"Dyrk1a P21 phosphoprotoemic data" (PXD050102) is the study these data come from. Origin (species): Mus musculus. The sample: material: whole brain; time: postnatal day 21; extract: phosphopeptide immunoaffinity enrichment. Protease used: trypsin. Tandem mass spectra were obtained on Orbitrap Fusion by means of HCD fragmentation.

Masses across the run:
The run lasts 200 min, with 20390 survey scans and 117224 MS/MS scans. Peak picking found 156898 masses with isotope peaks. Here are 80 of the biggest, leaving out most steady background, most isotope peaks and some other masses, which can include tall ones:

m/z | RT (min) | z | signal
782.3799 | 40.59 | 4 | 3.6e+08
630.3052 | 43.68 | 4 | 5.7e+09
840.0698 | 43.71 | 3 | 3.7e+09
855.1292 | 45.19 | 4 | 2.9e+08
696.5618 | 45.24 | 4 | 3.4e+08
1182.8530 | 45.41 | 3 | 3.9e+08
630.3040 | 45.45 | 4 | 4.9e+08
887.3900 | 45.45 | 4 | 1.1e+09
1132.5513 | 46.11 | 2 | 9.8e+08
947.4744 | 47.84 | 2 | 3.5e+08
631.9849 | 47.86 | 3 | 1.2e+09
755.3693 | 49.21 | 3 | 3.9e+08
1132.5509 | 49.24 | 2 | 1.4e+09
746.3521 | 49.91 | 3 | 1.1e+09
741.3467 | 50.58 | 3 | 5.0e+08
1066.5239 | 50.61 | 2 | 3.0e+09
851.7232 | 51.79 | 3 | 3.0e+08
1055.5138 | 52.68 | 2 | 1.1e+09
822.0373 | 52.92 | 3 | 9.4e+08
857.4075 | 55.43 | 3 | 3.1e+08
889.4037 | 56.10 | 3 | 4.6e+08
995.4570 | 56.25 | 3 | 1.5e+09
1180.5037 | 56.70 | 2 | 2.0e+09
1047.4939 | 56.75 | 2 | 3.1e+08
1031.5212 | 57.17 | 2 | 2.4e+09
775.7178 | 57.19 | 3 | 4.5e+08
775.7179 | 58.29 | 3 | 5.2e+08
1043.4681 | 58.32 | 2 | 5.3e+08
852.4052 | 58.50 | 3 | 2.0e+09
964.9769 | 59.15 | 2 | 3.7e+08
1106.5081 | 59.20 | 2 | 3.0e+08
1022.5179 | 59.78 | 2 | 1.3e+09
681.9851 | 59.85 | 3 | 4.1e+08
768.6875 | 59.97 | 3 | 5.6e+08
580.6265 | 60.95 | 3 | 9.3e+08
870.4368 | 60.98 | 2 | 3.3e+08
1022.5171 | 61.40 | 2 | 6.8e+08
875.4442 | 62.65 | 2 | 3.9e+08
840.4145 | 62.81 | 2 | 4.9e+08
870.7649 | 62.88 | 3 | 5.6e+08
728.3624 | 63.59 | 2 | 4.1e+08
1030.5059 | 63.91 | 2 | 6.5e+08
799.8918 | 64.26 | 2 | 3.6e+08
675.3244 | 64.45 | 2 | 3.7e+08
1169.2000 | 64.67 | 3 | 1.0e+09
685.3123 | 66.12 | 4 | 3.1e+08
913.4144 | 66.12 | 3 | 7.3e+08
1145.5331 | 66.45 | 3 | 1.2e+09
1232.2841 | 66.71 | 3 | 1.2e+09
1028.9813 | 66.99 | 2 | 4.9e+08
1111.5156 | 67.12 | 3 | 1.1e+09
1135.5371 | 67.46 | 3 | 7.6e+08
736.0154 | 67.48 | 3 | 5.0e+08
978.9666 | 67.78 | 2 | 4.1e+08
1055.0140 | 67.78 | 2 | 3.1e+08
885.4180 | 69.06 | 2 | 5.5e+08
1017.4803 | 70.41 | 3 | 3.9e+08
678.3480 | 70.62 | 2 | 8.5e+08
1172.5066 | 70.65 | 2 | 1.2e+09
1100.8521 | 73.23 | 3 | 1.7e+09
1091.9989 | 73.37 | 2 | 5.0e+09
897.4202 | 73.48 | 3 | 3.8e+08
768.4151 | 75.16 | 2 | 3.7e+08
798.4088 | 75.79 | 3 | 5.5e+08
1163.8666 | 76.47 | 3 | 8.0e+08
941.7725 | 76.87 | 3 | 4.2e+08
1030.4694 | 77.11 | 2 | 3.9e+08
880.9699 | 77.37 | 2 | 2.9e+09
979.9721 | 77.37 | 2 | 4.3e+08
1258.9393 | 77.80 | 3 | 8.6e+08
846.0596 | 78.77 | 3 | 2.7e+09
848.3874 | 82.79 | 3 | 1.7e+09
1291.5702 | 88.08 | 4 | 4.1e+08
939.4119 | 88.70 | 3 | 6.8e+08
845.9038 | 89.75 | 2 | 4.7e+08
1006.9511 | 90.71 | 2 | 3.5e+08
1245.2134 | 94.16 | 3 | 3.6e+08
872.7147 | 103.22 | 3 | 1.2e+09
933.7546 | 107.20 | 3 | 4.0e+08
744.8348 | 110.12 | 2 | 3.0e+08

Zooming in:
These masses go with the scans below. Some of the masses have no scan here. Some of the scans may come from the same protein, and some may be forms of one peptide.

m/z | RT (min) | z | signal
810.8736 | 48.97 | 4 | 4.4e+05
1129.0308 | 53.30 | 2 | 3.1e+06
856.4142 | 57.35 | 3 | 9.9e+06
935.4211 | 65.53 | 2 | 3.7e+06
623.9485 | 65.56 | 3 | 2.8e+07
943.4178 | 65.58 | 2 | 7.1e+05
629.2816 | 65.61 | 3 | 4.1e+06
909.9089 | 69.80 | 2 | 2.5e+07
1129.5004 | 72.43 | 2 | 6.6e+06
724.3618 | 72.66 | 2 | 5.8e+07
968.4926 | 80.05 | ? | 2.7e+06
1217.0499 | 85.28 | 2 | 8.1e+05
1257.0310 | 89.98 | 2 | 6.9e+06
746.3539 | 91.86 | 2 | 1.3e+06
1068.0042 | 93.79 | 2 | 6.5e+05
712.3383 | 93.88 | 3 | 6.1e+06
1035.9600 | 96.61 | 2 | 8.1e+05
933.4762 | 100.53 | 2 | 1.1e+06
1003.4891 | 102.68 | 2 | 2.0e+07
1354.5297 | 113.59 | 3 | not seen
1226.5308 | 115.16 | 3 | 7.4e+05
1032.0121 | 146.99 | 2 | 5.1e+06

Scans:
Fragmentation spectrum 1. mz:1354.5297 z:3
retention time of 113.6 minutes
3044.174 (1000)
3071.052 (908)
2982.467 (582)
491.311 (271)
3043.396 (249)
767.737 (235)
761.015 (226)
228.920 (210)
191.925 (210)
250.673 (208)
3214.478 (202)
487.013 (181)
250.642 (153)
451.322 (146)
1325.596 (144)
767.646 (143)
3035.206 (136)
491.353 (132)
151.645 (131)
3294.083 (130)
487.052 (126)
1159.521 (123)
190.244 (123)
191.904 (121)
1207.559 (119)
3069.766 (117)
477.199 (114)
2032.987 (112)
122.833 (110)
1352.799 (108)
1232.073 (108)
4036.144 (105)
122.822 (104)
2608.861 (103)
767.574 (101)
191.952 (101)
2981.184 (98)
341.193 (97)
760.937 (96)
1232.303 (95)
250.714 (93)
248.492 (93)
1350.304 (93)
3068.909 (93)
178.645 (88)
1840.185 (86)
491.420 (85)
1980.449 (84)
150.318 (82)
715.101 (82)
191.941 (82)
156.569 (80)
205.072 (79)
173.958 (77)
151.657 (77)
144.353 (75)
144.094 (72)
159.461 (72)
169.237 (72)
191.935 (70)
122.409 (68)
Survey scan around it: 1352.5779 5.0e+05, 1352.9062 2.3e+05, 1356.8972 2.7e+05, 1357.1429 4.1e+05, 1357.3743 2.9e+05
Sequence: no peptide assigned

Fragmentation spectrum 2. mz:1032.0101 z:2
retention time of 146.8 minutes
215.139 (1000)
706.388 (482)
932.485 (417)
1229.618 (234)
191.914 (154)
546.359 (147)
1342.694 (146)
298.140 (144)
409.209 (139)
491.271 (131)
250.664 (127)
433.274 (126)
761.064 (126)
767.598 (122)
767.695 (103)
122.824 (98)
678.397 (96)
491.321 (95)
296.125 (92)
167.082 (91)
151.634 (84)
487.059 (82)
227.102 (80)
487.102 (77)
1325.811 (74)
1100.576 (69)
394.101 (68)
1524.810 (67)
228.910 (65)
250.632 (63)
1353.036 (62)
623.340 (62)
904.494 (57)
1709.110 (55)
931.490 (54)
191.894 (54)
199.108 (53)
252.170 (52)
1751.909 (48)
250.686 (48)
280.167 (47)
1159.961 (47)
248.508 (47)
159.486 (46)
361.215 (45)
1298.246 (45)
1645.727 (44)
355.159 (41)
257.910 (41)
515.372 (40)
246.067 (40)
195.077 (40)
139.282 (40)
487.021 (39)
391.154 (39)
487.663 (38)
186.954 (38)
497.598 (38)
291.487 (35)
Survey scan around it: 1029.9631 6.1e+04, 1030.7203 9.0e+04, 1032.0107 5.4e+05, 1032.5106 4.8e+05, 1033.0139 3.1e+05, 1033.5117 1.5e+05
Sequence: [+304.2071]-QLC[+57.0215]PEPAEILS[+79.9663]PEPV, 99%
Assignments: 199.108 [int. PE-CO] | 215.139 [y2] | 227.102 [int. PE] | 298.140 [int. EPA] | 394.101 [int. S[+79.9663]PE] | 433.274 [b1] | 546.359 [b2] | 623.340 [y6-H3PO4] | 678.397 [a3] | 706.388 [b3] | 904.494 [a5] | 932.485 [b5] | 1100.576 [b7] | 1229.618 [b8] | 1342.694 [b9] | 1524.810 [b11-H3PO4]

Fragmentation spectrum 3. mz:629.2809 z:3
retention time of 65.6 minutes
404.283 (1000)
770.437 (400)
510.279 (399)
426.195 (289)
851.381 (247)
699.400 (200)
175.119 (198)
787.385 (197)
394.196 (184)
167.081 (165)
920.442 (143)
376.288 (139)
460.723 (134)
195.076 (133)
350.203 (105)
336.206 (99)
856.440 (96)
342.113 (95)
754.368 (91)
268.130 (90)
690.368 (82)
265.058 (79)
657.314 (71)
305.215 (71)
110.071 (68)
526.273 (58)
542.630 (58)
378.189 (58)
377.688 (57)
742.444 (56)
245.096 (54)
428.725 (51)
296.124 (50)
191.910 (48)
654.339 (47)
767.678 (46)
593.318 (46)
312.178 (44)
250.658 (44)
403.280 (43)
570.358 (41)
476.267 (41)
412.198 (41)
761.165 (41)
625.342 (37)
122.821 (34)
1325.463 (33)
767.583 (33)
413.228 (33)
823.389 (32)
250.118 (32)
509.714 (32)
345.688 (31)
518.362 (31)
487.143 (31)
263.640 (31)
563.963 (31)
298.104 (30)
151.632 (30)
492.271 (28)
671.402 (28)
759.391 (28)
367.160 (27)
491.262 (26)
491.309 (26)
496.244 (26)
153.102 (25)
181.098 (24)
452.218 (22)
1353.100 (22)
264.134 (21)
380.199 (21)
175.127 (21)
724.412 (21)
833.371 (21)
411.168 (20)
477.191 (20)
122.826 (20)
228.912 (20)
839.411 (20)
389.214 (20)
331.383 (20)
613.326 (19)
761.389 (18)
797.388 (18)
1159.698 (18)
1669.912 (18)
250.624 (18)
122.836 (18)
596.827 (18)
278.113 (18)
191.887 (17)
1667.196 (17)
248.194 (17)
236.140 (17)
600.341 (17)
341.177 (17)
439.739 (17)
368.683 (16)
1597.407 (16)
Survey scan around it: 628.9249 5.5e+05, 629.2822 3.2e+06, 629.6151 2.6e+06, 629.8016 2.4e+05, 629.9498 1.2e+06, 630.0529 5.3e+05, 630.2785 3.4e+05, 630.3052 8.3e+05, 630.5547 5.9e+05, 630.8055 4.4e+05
Sequence: [+304.2071]-VPS[+79.9663]EAPS[+79.9663]PM[+15.9949]PTHR, 99%
Assignments: 110.071 [imm. H] | 175.119 [y1] | 245.096 [int. PM[+15.9949]] | 265.058 [int. PS[+79.9663]] | 305.215 [whole tag] | 312.178 [y2] | 345.688 [y6-CH4SO^2] | 368.683 [y6-H2O^2] | 376.288 [a1] | 377.688 [y6^2] | 404.283 [b1] | 412.198 [y7-H3PO4^2] | 413.228 [y3] | 460.723 [y8-H3PO4^2] | 492.271 [y4-H2O] | 496.244 [y9-H3PO4^2] | 509.714 [y8^2] | 510.279 [y4] | 570.358 [b3-H3PO4] | 593.318 [y5-CH4SO] | 657.314 [y5] | 690.368 [y6-CH4SO] | 699.400 [b4-H3PO4] | 754.368 [y6] | 770.437 [b5-H3PO4] | 823.389 [y7-H3PO4] | 920.442 [y8-H3PO4]

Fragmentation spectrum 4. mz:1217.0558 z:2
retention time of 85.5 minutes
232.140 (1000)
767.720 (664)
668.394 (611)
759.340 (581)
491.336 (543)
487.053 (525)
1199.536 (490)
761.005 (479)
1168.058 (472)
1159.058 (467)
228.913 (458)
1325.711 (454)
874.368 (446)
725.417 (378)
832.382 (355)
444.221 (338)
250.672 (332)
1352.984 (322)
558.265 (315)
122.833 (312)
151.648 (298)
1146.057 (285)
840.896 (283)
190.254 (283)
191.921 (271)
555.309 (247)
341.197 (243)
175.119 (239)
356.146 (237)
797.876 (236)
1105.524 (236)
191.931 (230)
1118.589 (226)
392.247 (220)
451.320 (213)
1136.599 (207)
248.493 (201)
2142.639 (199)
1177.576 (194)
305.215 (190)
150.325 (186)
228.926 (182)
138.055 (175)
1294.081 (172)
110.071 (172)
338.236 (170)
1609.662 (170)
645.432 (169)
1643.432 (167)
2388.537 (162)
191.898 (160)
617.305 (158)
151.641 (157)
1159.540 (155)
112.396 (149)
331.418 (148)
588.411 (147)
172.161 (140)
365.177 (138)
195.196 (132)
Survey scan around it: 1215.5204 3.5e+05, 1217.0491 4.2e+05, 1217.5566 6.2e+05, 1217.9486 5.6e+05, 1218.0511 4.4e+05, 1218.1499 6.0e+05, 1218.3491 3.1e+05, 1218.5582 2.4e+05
Sequence: [+304.2071]-SYLGPGS[+79.9663]TSPLDNSNNPN[+0.9840]GR with an M+1 precursor, 90%
Assignments: 175.119 [y1] | 232.140 [y2] | 305.215 [whole tag] | 392.247 [b1] | 444.221 [y4] | 555.309 [b2] | 558.265 [y5] | 668.394 [b3] | 725.417 [b4] | 759.340 [y7] | 1136.599 [b9-H3PO4]

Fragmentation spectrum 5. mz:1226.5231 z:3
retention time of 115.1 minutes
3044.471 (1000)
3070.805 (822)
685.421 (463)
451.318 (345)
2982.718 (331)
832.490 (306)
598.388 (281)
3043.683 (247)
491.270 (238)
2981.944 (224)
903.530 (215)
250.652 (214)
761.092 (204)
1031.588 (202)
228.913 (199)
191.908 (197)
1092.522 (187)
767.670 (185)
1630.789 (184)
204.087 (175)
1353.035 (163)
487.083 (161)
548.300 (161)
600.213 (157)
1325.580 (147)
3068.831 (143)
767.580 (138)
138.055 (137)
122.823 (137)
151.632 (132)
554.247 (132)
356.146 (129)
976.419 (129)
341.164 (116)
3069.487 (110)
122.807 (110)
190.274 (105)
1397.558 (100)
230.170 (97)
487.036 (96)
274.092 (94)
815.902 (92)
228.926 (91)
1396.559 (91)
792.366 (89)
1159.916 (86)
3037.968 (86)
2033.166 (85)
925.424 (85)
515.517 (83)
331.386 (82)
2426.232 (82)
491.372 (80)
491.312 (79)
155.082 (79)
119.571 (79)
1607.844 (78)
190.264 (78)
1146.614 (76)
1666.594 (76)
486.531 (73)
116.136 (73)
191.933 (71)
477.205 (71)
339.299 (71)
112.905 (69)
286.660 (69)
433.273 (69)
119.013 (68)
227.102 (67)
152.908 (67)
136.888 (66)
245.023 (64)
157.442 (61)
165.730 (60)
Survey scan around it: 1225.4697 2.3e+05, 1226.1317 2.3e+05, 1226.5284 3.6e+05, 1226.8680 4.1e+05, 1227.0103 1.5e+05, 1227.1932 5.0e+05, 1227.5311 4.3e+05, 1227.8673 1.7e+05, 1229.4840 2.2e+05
Sequence: [+304.2071]-QDEDS[+79.9663]DSEM[+15.9949]GPPTEEPEEEDGAAFSFK[+304.2071], 80%; alternatively [+304.2071]-QDEDSDS[+79.9663]EM[+15.9949]GPPTEEPEEEDGAAFSFK[+304.2071], 20%
Positional isomers that this scan does not fully resolve.
Assignments, taking the likeliest candidate: 356.146 [int. EEP] | 433.273 [b1] | 451.318 [y1] | 548.300 [b2] | 554.247 [int. PPTEE] | 598.388 [y2] | 600.213 [int. PEEED] | 685.421 [y3] | 792.366 [b4] | 815.902 [y12^2] | 832.490 [y4] | 903.530 [y5] | 976.419 [b6-H3PO4] | 1031.588 [y7] | 1092.522 [y17^2] | 1146.614 [y8] | 1396.559 [b10-H3PO4] | 1397.558 [b10-H3PO4 iso1] | 1630.789 [y12]

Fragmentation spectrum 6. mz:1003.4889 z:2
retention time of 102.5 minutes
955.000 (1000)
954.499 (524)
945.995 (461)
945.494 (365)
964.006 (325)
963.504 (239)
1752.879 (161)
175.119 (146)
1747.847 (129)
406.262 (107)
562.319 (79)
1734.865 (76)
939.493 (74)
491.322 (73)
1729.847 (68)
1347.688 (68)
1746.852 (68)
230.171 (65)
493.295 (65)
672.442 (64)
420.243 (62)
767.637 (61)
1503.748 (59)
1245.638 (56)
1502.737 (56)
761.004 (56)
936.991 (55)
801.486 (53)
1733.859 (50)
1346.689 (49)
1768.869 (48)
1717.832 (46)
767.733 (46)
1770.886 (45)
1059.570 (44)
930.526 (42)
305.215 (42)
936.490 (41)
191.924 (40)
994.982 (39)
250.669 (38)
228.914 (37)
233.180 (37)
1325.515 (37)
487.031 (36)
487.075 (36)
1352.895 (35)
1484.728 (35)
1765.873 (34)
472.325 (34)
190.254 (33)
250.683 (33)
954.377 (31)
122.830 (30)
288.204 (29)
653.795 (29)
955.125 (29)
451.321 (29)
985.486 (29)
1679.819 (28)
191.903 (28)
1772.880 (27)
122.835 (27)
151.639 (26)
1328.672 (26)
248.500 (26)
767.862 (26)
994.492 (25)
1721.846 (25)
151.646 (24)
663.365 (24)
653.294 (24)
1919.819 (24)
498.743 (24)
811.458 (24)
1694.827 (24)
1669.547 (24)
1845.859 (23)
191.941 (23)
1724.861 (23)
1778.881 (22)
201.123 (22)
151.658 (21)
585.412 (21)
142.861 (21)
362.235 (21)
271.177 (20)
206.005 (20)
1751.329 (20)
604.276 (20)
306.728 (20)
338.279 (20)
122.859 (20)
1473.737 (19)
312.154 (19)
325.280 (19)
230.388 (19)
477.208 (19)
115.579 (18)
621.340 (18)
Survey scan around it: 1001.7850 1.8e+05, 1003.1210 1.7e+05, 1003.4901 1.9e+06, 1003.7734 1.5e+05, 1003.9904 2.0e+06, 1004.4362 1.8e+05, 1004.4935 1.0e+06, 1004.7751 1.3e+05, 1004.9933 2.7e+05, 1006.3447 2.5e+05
Sequence: [+304.2071]-TSS[+79.9663]TGEEEESLAILR, 95%
Assignments: 175.119 [y1] | 271.177 [y2-NH3] | 288.204 [y2] | 305.215 [whole tag] | 406.262 [b1] | 472.325 [y4] | 493.295 [b2] | 562.319 [b3-H3PO4] | 585.412 [y5] | 663.365 [b4-H3PO4] | 672.442 [y6] | 801.486 [y7] | 930.526 [y8] | 954.499 [parent-H3PO4^2] | 955.000 [parent-H3PO4^2 iso1] | 994.492 [parent-H2O^2] | 994.982 [parent-NH3^2] | 1059.570 [y9] | 1245.638 [y11] | 1328.672 [y12-H2O] | 1346.689 [y12] | 1347.688 [y12 iso1] | 1502.737 [y14-H3PO4] | 1503.748 [y14-H3PO4 iso1]

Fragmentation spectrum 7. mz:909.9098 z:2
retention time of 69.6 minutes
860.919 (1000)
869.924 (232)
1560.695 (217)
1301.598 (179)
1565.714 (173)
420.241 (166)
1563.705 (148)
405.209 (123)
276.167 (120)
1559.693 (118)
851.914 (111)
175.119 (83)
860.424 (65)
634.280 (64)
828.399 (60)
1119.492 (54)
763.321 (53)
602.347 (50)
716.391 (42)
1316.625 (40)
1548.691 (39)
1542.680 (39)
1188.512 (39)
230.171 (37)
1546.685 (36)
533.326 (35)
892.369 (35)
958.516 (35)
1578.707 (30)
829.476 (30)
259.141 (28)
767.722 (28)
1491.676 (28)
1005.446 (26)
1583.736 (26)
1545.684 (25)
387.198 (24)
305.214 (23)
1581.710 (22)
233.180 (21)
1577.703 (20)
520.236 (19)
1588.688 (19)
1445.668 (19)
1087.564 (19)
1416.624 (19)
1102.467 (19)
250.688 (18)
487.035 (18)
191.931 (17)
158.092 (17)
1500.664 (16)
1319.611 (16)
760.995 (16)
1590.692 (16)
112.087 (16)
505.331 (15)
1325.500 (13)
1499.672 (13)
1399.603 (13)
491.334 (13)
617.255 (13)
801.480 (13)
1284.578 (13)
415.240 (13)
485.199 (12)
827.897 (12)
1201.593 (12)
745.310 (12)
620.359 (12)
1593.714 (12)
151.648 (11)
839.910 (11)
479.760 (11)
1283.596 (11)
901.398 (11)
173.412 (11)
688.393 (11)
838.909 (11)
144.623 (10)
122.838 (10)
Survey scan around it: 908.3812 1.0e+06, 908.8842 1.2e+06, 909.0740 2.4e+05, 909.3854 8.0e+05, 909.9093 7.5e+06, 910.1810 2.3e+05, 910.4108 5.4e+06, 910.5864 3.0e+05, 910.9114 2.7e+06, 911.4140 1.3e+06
Sequence: [+304.2071]-DIS[+79.9663]NLEENDETR, 99%
Assignments: 112.087 [imm. R-NH3] | 158.092 [y1-NH3] | 175.119 [y1] | 259.141 [y2-NH3] | 276.167 [y2] | 305.214 [whole tag] | 387.198 [y3-H2O] | 405.209 [y3] | 420.241 [b1] | 505.331 [a2] | 520.236 [y4] | 533.326 [b2] | 602.347 [b3-H3PO4] | 617.255 [y5-NH3] | 634.280 [y5] | 716.391 [b4-H3PO4] | 745.310 [y6-H2O] | 763.321 [y6] | 829.476 [b5-H3PO4] | 860.919 [parent-H3PO4^2] | 892.369 [y7] | 901.398 [parent-NH3^2] | 958.516 [b6-H3PO4] | 1005.446 [y8] | 1087.564 [b7-H3PO4] | 1102.467 [y9-NH3] | 1119.492 [y9] | 1188.512 [y10-H3PO4] | 1201.593 [b8-H3PO4] | 1301.598 [y11-H3PO4] | 1316.625 [b9-H3PO4] | 1445.668 [b10-H3PO4]

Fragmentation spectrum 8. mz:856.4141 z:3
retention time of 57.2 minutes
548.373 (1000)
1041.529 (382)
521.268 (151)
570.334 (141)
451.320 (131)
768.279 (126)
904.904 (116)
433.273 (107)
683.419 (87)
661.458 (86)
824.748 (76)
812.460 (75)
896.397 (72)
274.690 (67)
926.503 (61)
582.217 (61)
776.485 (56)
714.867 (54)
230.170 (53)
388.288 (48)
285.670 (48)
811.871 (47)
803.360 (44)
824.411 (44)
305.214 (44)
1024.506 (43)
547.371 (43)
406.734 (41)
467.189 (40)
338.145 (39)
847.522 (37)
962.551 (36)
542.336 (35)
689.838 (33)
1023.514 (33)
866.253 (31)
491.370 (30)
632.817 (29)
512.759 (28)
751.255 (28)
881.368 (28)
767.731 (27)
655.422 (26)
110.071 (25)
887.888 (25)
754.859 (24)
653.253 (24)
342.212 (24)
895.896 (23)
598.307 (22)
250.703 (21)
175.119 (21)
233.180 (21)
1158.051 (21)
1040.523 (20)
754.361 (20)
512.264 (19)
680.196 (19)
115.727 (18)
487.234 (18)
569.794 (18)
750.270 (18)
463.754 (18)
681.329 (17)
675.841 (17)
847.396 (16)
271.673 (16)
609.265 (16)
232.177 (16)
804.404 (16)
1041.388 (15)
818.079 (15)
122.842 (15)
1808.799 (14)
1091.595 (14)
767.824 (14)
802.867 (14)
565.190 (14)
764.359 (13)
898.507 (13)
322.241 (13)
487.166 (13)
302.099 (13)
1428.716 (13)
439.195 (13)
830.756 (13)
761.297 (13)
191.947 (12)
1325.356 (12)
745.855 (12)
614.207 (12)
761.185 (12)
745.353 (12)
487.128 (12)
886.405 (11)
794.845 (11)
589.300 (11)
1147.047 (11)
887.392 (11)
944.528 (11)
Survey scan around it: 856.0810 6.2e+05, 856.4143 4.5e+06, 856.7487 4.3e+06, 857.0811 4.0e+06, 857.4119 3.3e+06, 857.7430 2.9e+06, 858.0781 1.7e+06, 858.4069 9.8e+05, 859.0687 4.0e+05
Sequence: [+304.2071]-QHLENDPGS[+79.9663]NEDADIPK[+304.2071], 99%
Assignments: 110.071 [imm. H] | 274.690 [y2^2] | 285.670 [b2^2] | 302.099 [int. DAD] | 305.214 [whole tag] | 342.212 [b3^2] | 406.734 [b4^2] | 433.273 [b1] | 451.320 [y1] | 463.754 [b5^2] | 512.264 [b6-H2O^2] | 512.759 [b6-NH3^2] | 521.268 [b6^2] | 542.336 [a2] | 548.373 [y2] | 569.794 [b7^2] | 570.334 [b2] | 589.300 [b8-H2O^2] | 598.307 [b8^2] | 632.817 [b9-H3PO4^2] | 655.422 [a3] | 661.458 [y3] | 680.196 [int. PGS[+79.9663]NED] | 683.419 [b3] | 689.838 [b10-H3PO4^2] | 714.867 [y11-H3PO4^2] | 754.361 [b11-H3PO4^2] | 754.859 [y11-H2O^2] | 776.485 [y4] | 811.871 [b12-H3PO4^2] | 812.460 [b4] | 847.396 [b13-H3PO4^2] | 847.522 [y5] | 898.507 [a5] | 904.904 [b14-H3PO4^2] | 926.503 [b5] | 962.551 [y6] | 1023.514 [b6-H2O] | 1024.506 [b6-NH3] | 1041.529 [b6] | 1091.595 [y7] | 1808.799 [b14-H3PO4]

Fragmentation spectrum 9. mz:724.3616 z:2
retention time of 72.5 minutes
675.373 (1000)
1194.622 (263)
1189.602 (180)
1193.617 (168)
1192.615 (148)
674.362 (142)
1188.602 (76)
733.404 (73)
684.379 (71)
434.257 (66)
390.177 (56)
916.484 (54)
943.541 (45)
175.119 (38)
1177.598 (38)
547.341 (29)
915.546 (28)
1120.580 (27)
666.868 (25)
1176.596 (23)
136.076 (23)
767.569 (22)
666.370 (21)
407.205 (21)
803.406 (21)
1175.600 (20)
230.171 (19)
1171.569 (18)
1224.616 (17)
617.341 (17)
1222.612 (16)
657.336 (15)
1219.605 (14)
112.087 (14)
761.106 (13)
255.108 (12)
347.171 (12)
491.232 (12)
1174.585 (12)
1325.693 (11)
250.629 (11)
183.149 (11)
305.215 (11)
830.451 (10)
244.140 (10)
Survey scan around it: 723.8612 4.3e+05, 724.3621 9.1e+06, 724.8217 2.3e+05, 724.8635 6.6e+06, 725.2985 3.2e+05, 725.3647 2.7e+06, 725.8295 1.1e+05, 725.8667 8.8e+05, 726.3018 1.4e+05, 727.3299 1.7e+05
Sequence: [+304.2071]-ELEGPIYS[+79.9663]R, 99%
Assignments: 112.087 [imm. R-NH3] | 136.076 [imm. Y] | 175.119 [y1] | 244.140 [y2-H3PO4] | 305.215 [whole tag] | 407.205 [y3-H3PO4] | 434.257 [b1] | 547.341 [b2] | 617.341 [y5-H3PO4] | 674.362 [y6-H3PO4] | 675.373 [parent-H3PO4^2] | 733.404 [b4] | 803.406 [y7-H3PO4] | 830.451 [b5] | 915.546 [a6] | 916.484 [y8-H3PO4] | 943.541 [b6]

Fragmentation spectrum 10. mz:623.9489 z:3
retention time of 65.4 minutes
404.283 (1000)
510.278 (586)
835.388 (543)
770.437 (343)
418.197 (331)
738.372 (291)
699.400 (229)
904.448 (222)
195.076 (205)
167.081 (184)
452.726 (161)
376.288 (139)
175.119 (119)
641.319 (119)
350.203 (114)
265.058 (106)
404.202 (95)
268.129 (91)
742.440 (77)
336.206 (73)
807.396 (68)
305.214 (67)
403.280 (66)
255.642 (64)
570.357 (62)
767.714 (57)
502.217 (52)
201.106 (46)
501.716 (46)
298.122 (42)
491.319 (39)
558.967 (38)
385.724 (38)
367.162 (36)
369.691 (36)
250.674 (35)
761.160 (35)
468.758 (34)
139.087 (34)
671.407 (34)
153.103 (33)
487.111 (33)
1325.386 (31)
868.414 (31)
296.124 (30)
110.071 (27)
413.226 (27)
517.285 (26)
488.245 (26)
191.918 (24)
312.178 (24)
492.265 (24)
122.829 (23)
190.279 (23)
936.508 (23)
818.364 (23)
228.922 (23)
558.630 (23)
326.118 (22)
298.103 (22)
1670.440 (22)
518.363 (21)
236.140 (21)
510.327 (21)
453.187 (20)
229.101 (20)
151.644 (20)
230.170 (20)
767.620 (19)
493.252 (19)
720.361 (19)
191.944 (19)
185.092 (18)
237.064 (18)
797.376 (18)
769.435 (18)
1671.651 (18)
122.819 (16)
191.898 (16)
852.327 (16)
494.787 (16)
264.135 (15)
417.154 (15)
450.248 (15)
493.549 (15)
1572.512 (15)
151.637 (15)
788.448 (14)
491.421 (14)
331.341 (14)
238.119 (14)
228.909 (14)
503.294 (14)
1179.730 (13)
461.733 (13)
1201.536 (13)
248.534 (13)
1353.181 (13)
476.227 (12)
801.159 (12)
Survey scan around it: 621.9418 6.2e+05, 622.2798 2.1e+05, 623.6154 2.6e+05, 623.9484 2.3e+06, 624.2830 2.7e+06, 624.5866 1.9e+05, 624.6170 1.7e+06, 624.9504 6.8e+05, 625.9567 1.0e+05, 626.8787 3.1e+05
Relative to scan 3, the neutral mass is about 16.00 Da lighter. The peaks in common include that scan's b1, y1, y2, y3 and y4. Moved by the same mass, divided by the ion's charge: scan 3's y5 to 641.319, y6 to 738.372, y6^2 to 369.691, y8^2 to 501.716.
Sequence: [+304.2071]-VPS[+79.9663]EAPS[+79.9663]PMPTHR, 99%
Assignments: 110.071 [imm. H] | 175.119 [y1] | 201.106 [int. PM-CO] | 229.101 [int. PM] | 237.064 [int. PS[+79.9663]-CO] | 255.642 [y4^2] | 265.058 [int. PS[+79.9663]] | 305.214 [whole tag] | 312.178 [y2] | 369.691 [y6^2] | 376.288 [a1] | 404.202 [y7-H3PO4^2] | 404.283 [b1] | 413.226 [y3] | 452.726 [y8-H3PO4^2] | 453.187 [y7^2] | 488.245 [y9-H3PO4^2] | 492.265 [y4-H2O] | 493.252 [y4-NH3] | 501.716 [y8^2] | 502.217 [y8^2 iso1] | 510.278 [y4] | 570.357 [b3-H3PO4] | 641.319 [y5] | 699.400 [b4-H3PO4] | 720.361 [y6-H2O] | 738.372 [y6] | 770.437 [b5-H3PO4] | 797.376 [b4] | 807.396 [y7-H3PO4] | 868.414 [b5] | 904.448 [y8-H3PO4]

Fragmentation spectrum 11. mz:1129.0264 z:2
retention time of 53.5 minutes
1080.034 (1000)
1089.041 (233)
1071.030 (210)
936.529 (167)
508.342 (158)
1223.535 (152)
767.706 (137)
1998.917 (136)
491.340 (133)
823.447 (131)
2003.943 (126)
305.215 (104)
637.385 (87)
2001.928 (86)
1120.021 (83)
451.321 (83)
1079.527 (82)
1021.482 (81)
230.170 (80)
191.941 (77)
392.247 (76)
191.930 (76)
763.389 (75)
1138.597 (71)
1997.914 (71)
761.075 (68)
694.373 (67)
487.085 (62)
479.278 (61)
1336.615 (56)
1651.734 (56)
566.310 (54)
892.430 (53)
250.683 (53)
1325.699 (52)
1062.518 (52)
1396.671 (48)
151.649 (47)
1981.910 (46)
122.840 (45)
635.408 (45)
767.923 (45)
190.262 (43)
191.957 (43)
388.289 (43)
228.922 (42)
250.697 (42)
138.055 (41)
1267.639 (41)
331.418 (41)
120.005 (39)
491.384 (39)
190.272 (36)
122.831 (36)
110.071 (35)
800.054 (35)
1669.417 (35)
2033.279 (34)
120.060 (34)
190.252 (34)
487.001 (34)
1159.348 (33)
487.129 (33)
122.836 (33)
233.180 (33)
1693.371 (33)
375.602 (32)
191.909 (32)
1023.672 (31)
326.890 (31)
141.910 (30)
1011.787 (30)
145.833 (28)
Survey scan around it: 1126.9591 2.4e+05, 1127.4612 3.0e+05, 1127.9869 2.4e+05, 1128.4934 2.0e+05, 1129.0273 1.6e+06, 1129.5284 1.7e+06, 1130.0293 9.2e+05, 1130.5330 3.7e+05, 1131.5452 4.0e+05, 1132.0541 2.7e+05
Sequence: [+304.2071]-SSSQS[+79.9663]EESDLGEEGK[+304.2071], 99%
Assignments: 305.215 [whole tag] | 392.247 [b1] | 451.321 [y1] | 479.278 [b2] | 508.342 [y2] | 566.310 [b3] | 637.385 [y3] | 694.373 [b4] | 763.389 [b5-H3PO4] | 823.447 [y5] | 892.430 [b6-H3PO4] | 936.529 [y6] | 1021.482 [b7-H3PO4] | 1080.034 [parent-H3PO4^2] | 1120.021 [parent-H2O^2] | 1138.597 [y8] | 1223.535 [b9-H3PO4] | 1267.639 [y9] | 1336.615 [b10-H3PO4] | 1396.671 [y10] | 1651.734 [b13-H3PO4]

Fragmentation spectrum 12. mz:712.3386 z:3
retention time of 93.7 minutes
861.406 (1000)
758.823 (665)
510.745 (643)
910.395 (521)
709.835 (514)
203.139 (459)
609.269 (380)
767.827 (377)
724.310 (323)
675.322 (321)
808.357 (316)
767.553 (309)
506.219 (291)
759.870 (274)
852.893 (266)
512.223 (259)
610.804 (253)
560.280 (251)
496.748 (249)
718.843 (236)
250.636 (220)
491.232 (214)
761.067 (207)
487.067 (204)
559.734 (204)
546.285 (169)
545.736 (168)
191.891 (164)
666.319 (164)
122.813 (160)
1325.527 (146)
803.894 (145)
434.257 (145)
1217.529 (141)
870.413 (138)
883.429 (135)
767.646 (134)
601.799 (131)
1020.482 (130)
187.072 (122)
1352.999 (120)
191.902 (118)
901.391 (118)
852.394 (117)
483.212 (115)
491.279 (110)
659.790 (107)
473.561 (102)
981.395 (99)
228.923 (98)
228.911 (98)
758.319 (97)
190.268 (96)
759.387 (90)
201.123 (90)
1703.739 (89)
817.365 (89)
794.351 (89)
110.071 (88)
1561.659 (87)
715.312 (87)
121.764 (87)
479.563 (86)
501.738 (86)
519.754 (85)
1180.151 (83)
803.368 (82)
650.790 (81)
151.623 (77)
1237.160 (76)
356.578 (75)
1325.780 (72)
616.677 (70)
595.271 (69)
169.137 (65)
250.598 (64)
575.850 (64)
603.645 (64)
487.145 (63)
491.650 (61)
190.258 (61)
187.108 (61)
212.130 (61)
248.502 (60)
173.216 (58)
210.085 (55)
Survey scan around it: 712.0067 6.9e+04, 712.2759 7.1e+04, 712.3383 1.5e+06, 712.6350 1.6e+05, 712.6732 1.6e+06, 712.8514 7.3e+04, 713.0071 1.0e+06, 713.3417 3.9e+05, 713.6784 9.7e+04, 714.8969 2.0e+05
Sequence: [+304.2071]-EHS[+79.9663]NEHVTESVADLLA, 99%
Assignments: 110.071 [imm. H] | 187.072 [int. AD] | 187.108 [int. SV] | 201.123 [int. VT] | 203.139 [y2] | 434.257 [b1] | 510.745 [b6-H3PO4^2] | 559.734 [b6^2] | 560.280 [b7-H3PO4^2] | 609.269 [b7^2] | 610.804 [b8-H3PO4^2] | 650.790 [b8-H2O^2] | 659.790 [b8^2] | 675.322 [b9-H3PO4^2] | 715.312 [b9-H2O^2] | 718.843 [b10-H3PO4^2] | 724.310 [b9^2] | 758.823 [b10-H2O^2] | 767.827 [b10^2] | 803.894 [b12-H3PO4^2] | 808.357 [b11-H2O^2] | 817.365 [b11^2] | 852.893 [b12^2] | 861.406 [b13-H3PO4^2] | 883.429 [b5-H3PO4] | 901.391 [b13-H2O^2] | 910.395 [b13^2] | 981.395 [b5] | 1020.482 [b6-H3PO4] | 1217.529 [b7]

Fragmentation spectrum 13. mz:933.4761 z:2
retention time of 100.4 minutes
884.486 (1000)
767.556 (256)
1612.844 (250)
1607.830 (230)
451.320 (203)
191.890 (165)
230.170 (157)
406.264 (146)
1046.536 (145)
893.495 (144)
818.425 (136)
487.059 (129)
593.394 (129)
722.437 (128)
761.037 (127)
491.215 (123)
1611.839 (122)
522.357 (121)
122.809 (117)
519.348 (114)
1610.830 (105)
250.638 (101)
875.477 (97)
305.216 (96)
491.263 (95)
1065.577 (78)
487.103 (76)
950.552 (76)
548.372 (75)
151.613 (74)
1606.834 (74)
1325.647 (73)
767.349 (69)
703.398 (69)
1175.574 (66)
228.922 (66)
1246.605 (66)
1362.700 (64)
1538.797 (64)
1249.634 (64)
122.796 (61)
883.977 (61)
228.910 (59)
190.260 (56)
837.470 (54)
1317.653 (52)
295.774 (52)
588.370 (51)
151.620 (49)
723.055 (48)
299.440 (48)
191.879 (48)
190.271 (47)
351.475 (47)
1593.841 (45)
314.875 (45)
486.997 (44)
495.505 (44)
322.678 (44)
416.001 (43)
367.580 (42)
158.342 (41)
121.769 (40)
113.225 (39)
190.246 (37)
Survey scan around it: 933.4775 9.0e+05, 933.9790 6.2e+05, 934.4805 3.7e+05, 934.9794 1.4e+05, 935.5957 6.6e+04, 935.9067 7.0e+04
Sequence: [+304.2071]-TLS[+79.9663]DDLDEAAK[+304.2071], 99%
Assignments: 305.216 [whole tag] | 406.264 [b1] | 451.320 [y1] | 519.348 [b2] | 522.357 [y2] | 588.370 [b3-H3PO4] | 593.394 [y3] | 703.398 [b4-H3PO4] | 722.437 [y4] | 818.425 [b5-H3PO4] | 837.470 [y5] | 884.486 [parent-H3PO4^2] | 950.552 [y6] | 1046.536 [b7-H3PO4] | 1065.577 [y7] | 1175.574 [b8-H3PO4] | 1246.605 [b9-H3PO4] | 1249.634 [y9-H3PO4] | 1317.653 [b10-H3PO4] | 1362.700 [y10-H3PO4]

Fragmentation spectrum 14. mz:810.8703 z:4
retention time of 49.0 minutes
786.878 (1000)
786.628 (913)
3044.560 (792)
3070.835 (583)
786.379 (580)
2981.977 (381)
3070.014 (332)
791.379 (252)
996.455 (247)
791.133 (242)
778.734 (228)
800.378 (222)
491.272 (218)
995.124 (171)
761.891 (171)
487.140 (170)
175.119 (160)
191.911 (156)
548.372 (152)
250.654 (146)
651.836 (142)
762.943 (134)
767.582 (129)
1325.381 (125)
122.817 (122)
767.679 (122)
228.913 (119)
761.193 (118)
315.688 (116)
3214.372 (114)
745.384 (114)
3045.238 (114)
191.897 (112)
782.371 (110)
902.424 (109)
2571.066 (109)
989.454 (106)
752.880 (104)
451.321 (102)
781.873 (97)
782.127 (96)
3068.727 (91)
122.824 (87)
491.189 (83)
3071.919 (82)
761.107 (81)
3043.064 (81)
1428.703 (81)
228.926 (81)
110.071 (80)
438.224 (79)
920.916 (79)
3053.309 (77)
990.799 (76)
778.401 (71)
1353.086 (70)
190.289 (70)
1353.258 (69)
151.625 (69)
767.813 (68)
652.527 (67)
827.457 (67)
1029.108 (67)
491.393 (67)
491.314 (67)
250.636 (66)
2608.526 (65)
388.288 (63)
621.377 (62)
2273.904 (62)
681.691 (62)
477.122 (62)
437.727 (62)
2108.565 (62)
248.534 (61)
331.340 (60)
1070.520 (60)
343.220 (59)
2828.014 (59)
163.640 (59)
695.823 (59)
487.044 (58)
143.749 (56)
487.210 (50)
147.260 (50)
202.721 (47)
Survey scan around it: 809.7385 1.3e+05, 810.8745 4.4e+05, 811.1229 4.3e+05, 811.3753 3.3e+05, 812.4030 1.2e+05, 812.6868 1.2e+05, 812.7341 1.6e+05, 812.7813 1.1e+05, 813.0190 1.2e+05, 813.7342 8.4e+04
Sequence: [+304.2071]-QGS[+79.9663]ADSYTSRPSDSDVSLEEDREAVR, 45%; alternatively [+304.2071]-QGSADSYTS[+79.9663]RPSDSDVSLEEDREAVR, 15%; alternatively [+304.2071]-QGSADS[+79.9663]YTSRPSDSDVSLEEDREAVR, 10%; alternatively [+304.2071]-QGSADSY[+79.9663]TSRPSDSDVSLEEDREAVR, 5%
Positional isomers that this scan does not fully resolve.
Assignments, taking the likeliest candidate: 175.119 [y1] | 315.688 [y5^2] | 437.727 [y7^2] | 651.836 [y11^2] | 745.384 [y6] | 752.880 [y13^2] | 786.379 [parent-H3PO4^4] | 786.628 [parent-H3PO4^4 iso1] | 786.878 [parent-H3PO4^4 iso2] | 902.424 [y16^2] | 920.916 [b15-H3PO4^2] | 1070.520 [b18-H3PO4^2]

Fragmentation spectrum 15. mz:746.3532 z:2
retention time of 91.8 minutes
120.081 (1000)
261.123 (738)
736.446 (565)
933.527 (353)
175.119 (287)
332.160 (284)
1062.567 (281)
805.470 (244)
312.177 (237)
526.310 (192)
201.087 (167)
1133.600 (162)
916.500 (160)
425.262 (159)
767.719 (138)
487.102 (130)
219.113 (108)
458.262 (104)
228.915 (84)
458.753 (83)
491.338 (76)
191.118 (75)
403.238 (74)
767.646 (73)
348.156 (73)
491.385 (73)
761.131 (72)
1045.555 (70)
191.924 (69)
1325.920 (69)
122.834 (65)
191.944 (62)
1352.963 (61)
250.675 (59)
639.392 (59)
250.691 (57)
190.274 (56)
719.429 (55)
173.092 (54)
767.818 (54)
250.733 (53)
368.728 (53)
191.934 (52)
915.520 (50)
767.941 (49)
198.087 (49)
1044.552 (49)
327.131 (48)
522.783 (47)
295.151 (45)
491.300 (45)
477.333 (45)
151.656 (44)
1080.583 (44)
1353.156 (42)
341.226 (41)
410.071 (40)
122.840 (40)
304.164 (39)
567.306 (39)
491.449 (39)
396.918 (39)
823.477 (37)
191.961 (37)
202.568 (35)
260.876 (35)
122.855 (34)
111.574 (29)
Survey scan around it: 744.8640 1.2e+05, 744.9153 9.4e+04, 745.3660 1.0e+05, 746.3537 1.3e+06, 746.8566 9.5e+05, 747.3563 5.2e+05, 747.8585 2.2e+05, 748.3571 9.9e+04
Sequence: [+42.0106]-AFAEQS[+79.9663]PLTLHR, 99%
Assignments: 120.081 [imm. F] | 173.092 [int. AE-CO] | 175.119 [y1] | 191.118 [int. FA-CO] | 201.087 [int. AE] | 219.113 [int. FA] | 261.123 [b2] | 295.151 [y2-NH3] | 304.164 [a3] | 312.177 [y2] | 332.160 [b3] | 348.156 [int. FAE] | 368.728 [y6^2] | 403.238 [y7-H3PO4^2] | 425.262 [y3] | 526.310 [y4] | 567.306 [y10-H3PO4^2] | 639.392 [y5] | 736.446 [y6] | 805.470 [y7-H3PO4] | 933.527 [y8-H3PO4] | 1062.567 [y9-H3PO4] | 1133.600 [y10-H3PO4]

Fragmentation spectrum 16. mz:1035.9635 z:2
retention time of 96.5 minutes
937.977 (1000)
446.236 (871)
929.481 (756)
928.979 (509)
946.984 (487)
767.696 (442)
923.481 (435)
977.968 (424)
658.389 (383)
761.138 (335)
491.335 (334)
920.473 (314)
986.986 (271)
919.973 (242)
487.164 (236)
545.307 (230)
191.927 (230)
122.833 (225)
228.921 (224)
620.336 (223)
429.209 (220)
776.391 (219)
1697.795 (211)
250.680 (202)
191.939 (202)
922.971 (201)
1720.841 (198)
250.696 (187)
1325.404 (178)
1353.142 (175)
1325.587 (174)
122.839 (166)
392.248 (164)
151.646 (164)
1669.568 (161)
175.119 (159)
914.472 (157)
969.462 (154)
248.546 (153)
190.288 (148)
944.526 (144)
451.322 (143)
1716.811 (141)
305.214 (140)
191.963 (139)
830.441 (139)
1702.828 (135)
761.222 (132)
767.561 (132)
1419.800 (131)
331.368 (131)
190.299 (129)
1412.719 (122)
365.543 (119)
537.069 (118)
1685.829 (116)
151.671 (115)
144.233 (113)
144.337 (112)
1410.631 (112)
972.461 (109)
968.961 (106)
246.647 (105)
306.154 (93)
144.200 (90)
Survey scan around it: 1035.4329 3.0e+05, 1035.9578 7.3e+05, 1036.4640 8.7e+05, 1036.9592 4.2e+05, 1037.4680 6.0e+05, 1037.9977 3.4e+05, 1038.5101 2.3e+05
Sequence: [+304.2071]-SGGNS[+79.9663]SSS[+79.9663]LGDIVPSSR, 35%; alternatively [+304.2071]-SGGNS[+79.9663]SS[+79.9663]SLGDIVPSSR, 25%; alternatively [+304.2071]-SGGNSS[+79.9663]SS[+79.9663]LGDIVPSSR, 15%; alternatively [+304.2071]-SGGNSS[+79.9663]S[+79.9663]SLGDIVPSSR, 15%
Positional isomers that this scan does not fully resolve.
Assignments, taking the likeliest candidate: 175.119 [y1] | 305.214 [whole tag] | 392.248 [b1] | 429.209 [y4-NH3] | 446.236 [y4] | 545.307 [y5] | 620.336 [b4] | 658.389 [y6] | 776.391 [b6-H3PO4] | 830.441 [y8]

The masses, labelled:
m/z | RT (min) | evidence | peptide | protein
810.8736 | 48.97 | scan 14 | [+304.2071]-QGS[+79.9663]ADSYTSRPSDSDVSLEEDREAVR (only a guess) | Cacnb2, if the peptide is right
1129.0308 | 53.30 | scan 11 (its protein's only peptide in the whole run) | [+304.2071]-SSSQS[+79.9663]EESDLGEEGK[+304.2071] | Appl1 (rests on one peptide)
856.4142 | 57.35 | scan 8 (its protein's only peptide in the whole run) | [+304.2071]-QHLENDPGS[+79.9663]NEDADIPK[+304.2071] | Txnl1 (rests on one peptide)
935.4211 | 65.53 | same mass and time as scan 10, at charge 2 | [+304.2071]-VPS[+79.9663]EAPS[+79.9663]PMPTHR | Slc6a17
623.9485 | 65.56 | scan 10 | [+304.2071]-VPS[+79.9663]EAPS[+79.9663]PMPTHR | Slc6a17
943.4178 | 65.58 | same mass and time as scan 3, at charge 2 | [+304.2071]-VPS[+79.9663]EAPS[+79.9663]PM[+15.9949]PTHR | Slc6a17
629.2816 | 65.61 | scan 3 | [+304.2071]-VPS[+79.9663]EAPS[+79.9663]PM[+15.9949]PTHR | Slc6a17
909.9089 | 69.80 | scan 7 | [+304.2071]-DIS[+79.9663]NLEENDETR | Slc6a17
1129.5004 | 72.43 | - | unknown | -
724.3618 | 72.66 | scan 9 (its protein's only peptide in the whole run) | [+304.2071]-ELEGPIYS[+79.9663]R | Srgap2 (rests on one peptide)
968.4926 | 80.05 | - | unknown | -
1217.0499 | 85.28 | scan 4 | [+304.2071]-SYLGPGS[+79.9663]TSPLDNSNNPN[+0.9840]GR with an M+1 precursor | Slc6a17
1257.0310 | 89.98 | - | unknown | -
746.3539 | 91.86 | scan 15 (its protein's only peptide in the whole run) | [+42.0106]-AFAEQS[+79.9663]PLTLHR | Cntf (rests on one peptide)
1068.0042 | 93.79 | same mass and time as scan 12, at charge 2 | [+304.2071]-EHS[+79.9663]NEHVTESVADLLA | Slc6a17
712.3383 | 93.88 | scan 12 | [+304.2071]-EHS[+79.9663]NEHVTESVADLLA | Slc6a17
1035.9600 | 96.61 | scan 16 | [+304.2071]-SGGNS[+79.9663]SSS[+79.9663]LGDIVPSSR (site uncertain) | Cacnb2
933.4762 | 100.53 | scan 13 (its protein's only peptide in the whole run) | [+304.2071]-TLS[+79.9663]DDLDEAAK[+304.2071] | Nat10 (rests on one peptide)
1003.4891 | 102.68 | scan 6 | [+304.2071]-TSS[+79.9663]TGEEEESLAILR | Mcf2l
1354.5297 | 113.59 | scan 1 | unknown | -
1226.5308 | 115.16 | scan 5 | [+304.2071]-QDEDS[+79.9663]DSEM[+15.9949]GPPTEEPEEEDGAAFSFK[+304.2071] (site uncertain) | Mxra7
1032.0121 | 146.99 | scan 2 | [+304.2071]-QLC[+57.0215]PEPAEILS[+79.9663]PEPV | Mcf2l

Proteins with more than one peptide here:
- Scans 2 and 6: 2 peptides of Guanine nucleotide exchange factor DBS (Mcf2l, Q64096). These scans cover residues 619-633 and 1135-1149 of its 1149 residues.
- Scans 3, 4, 7, 10 and 12: 4 peptides of Sodium-dependent neutral amino acid transporter SLC6A17 (Slc6a17, Q8BJI1). These scans cover residues 11-26, 663-674 and 680-712 of its 727 residues.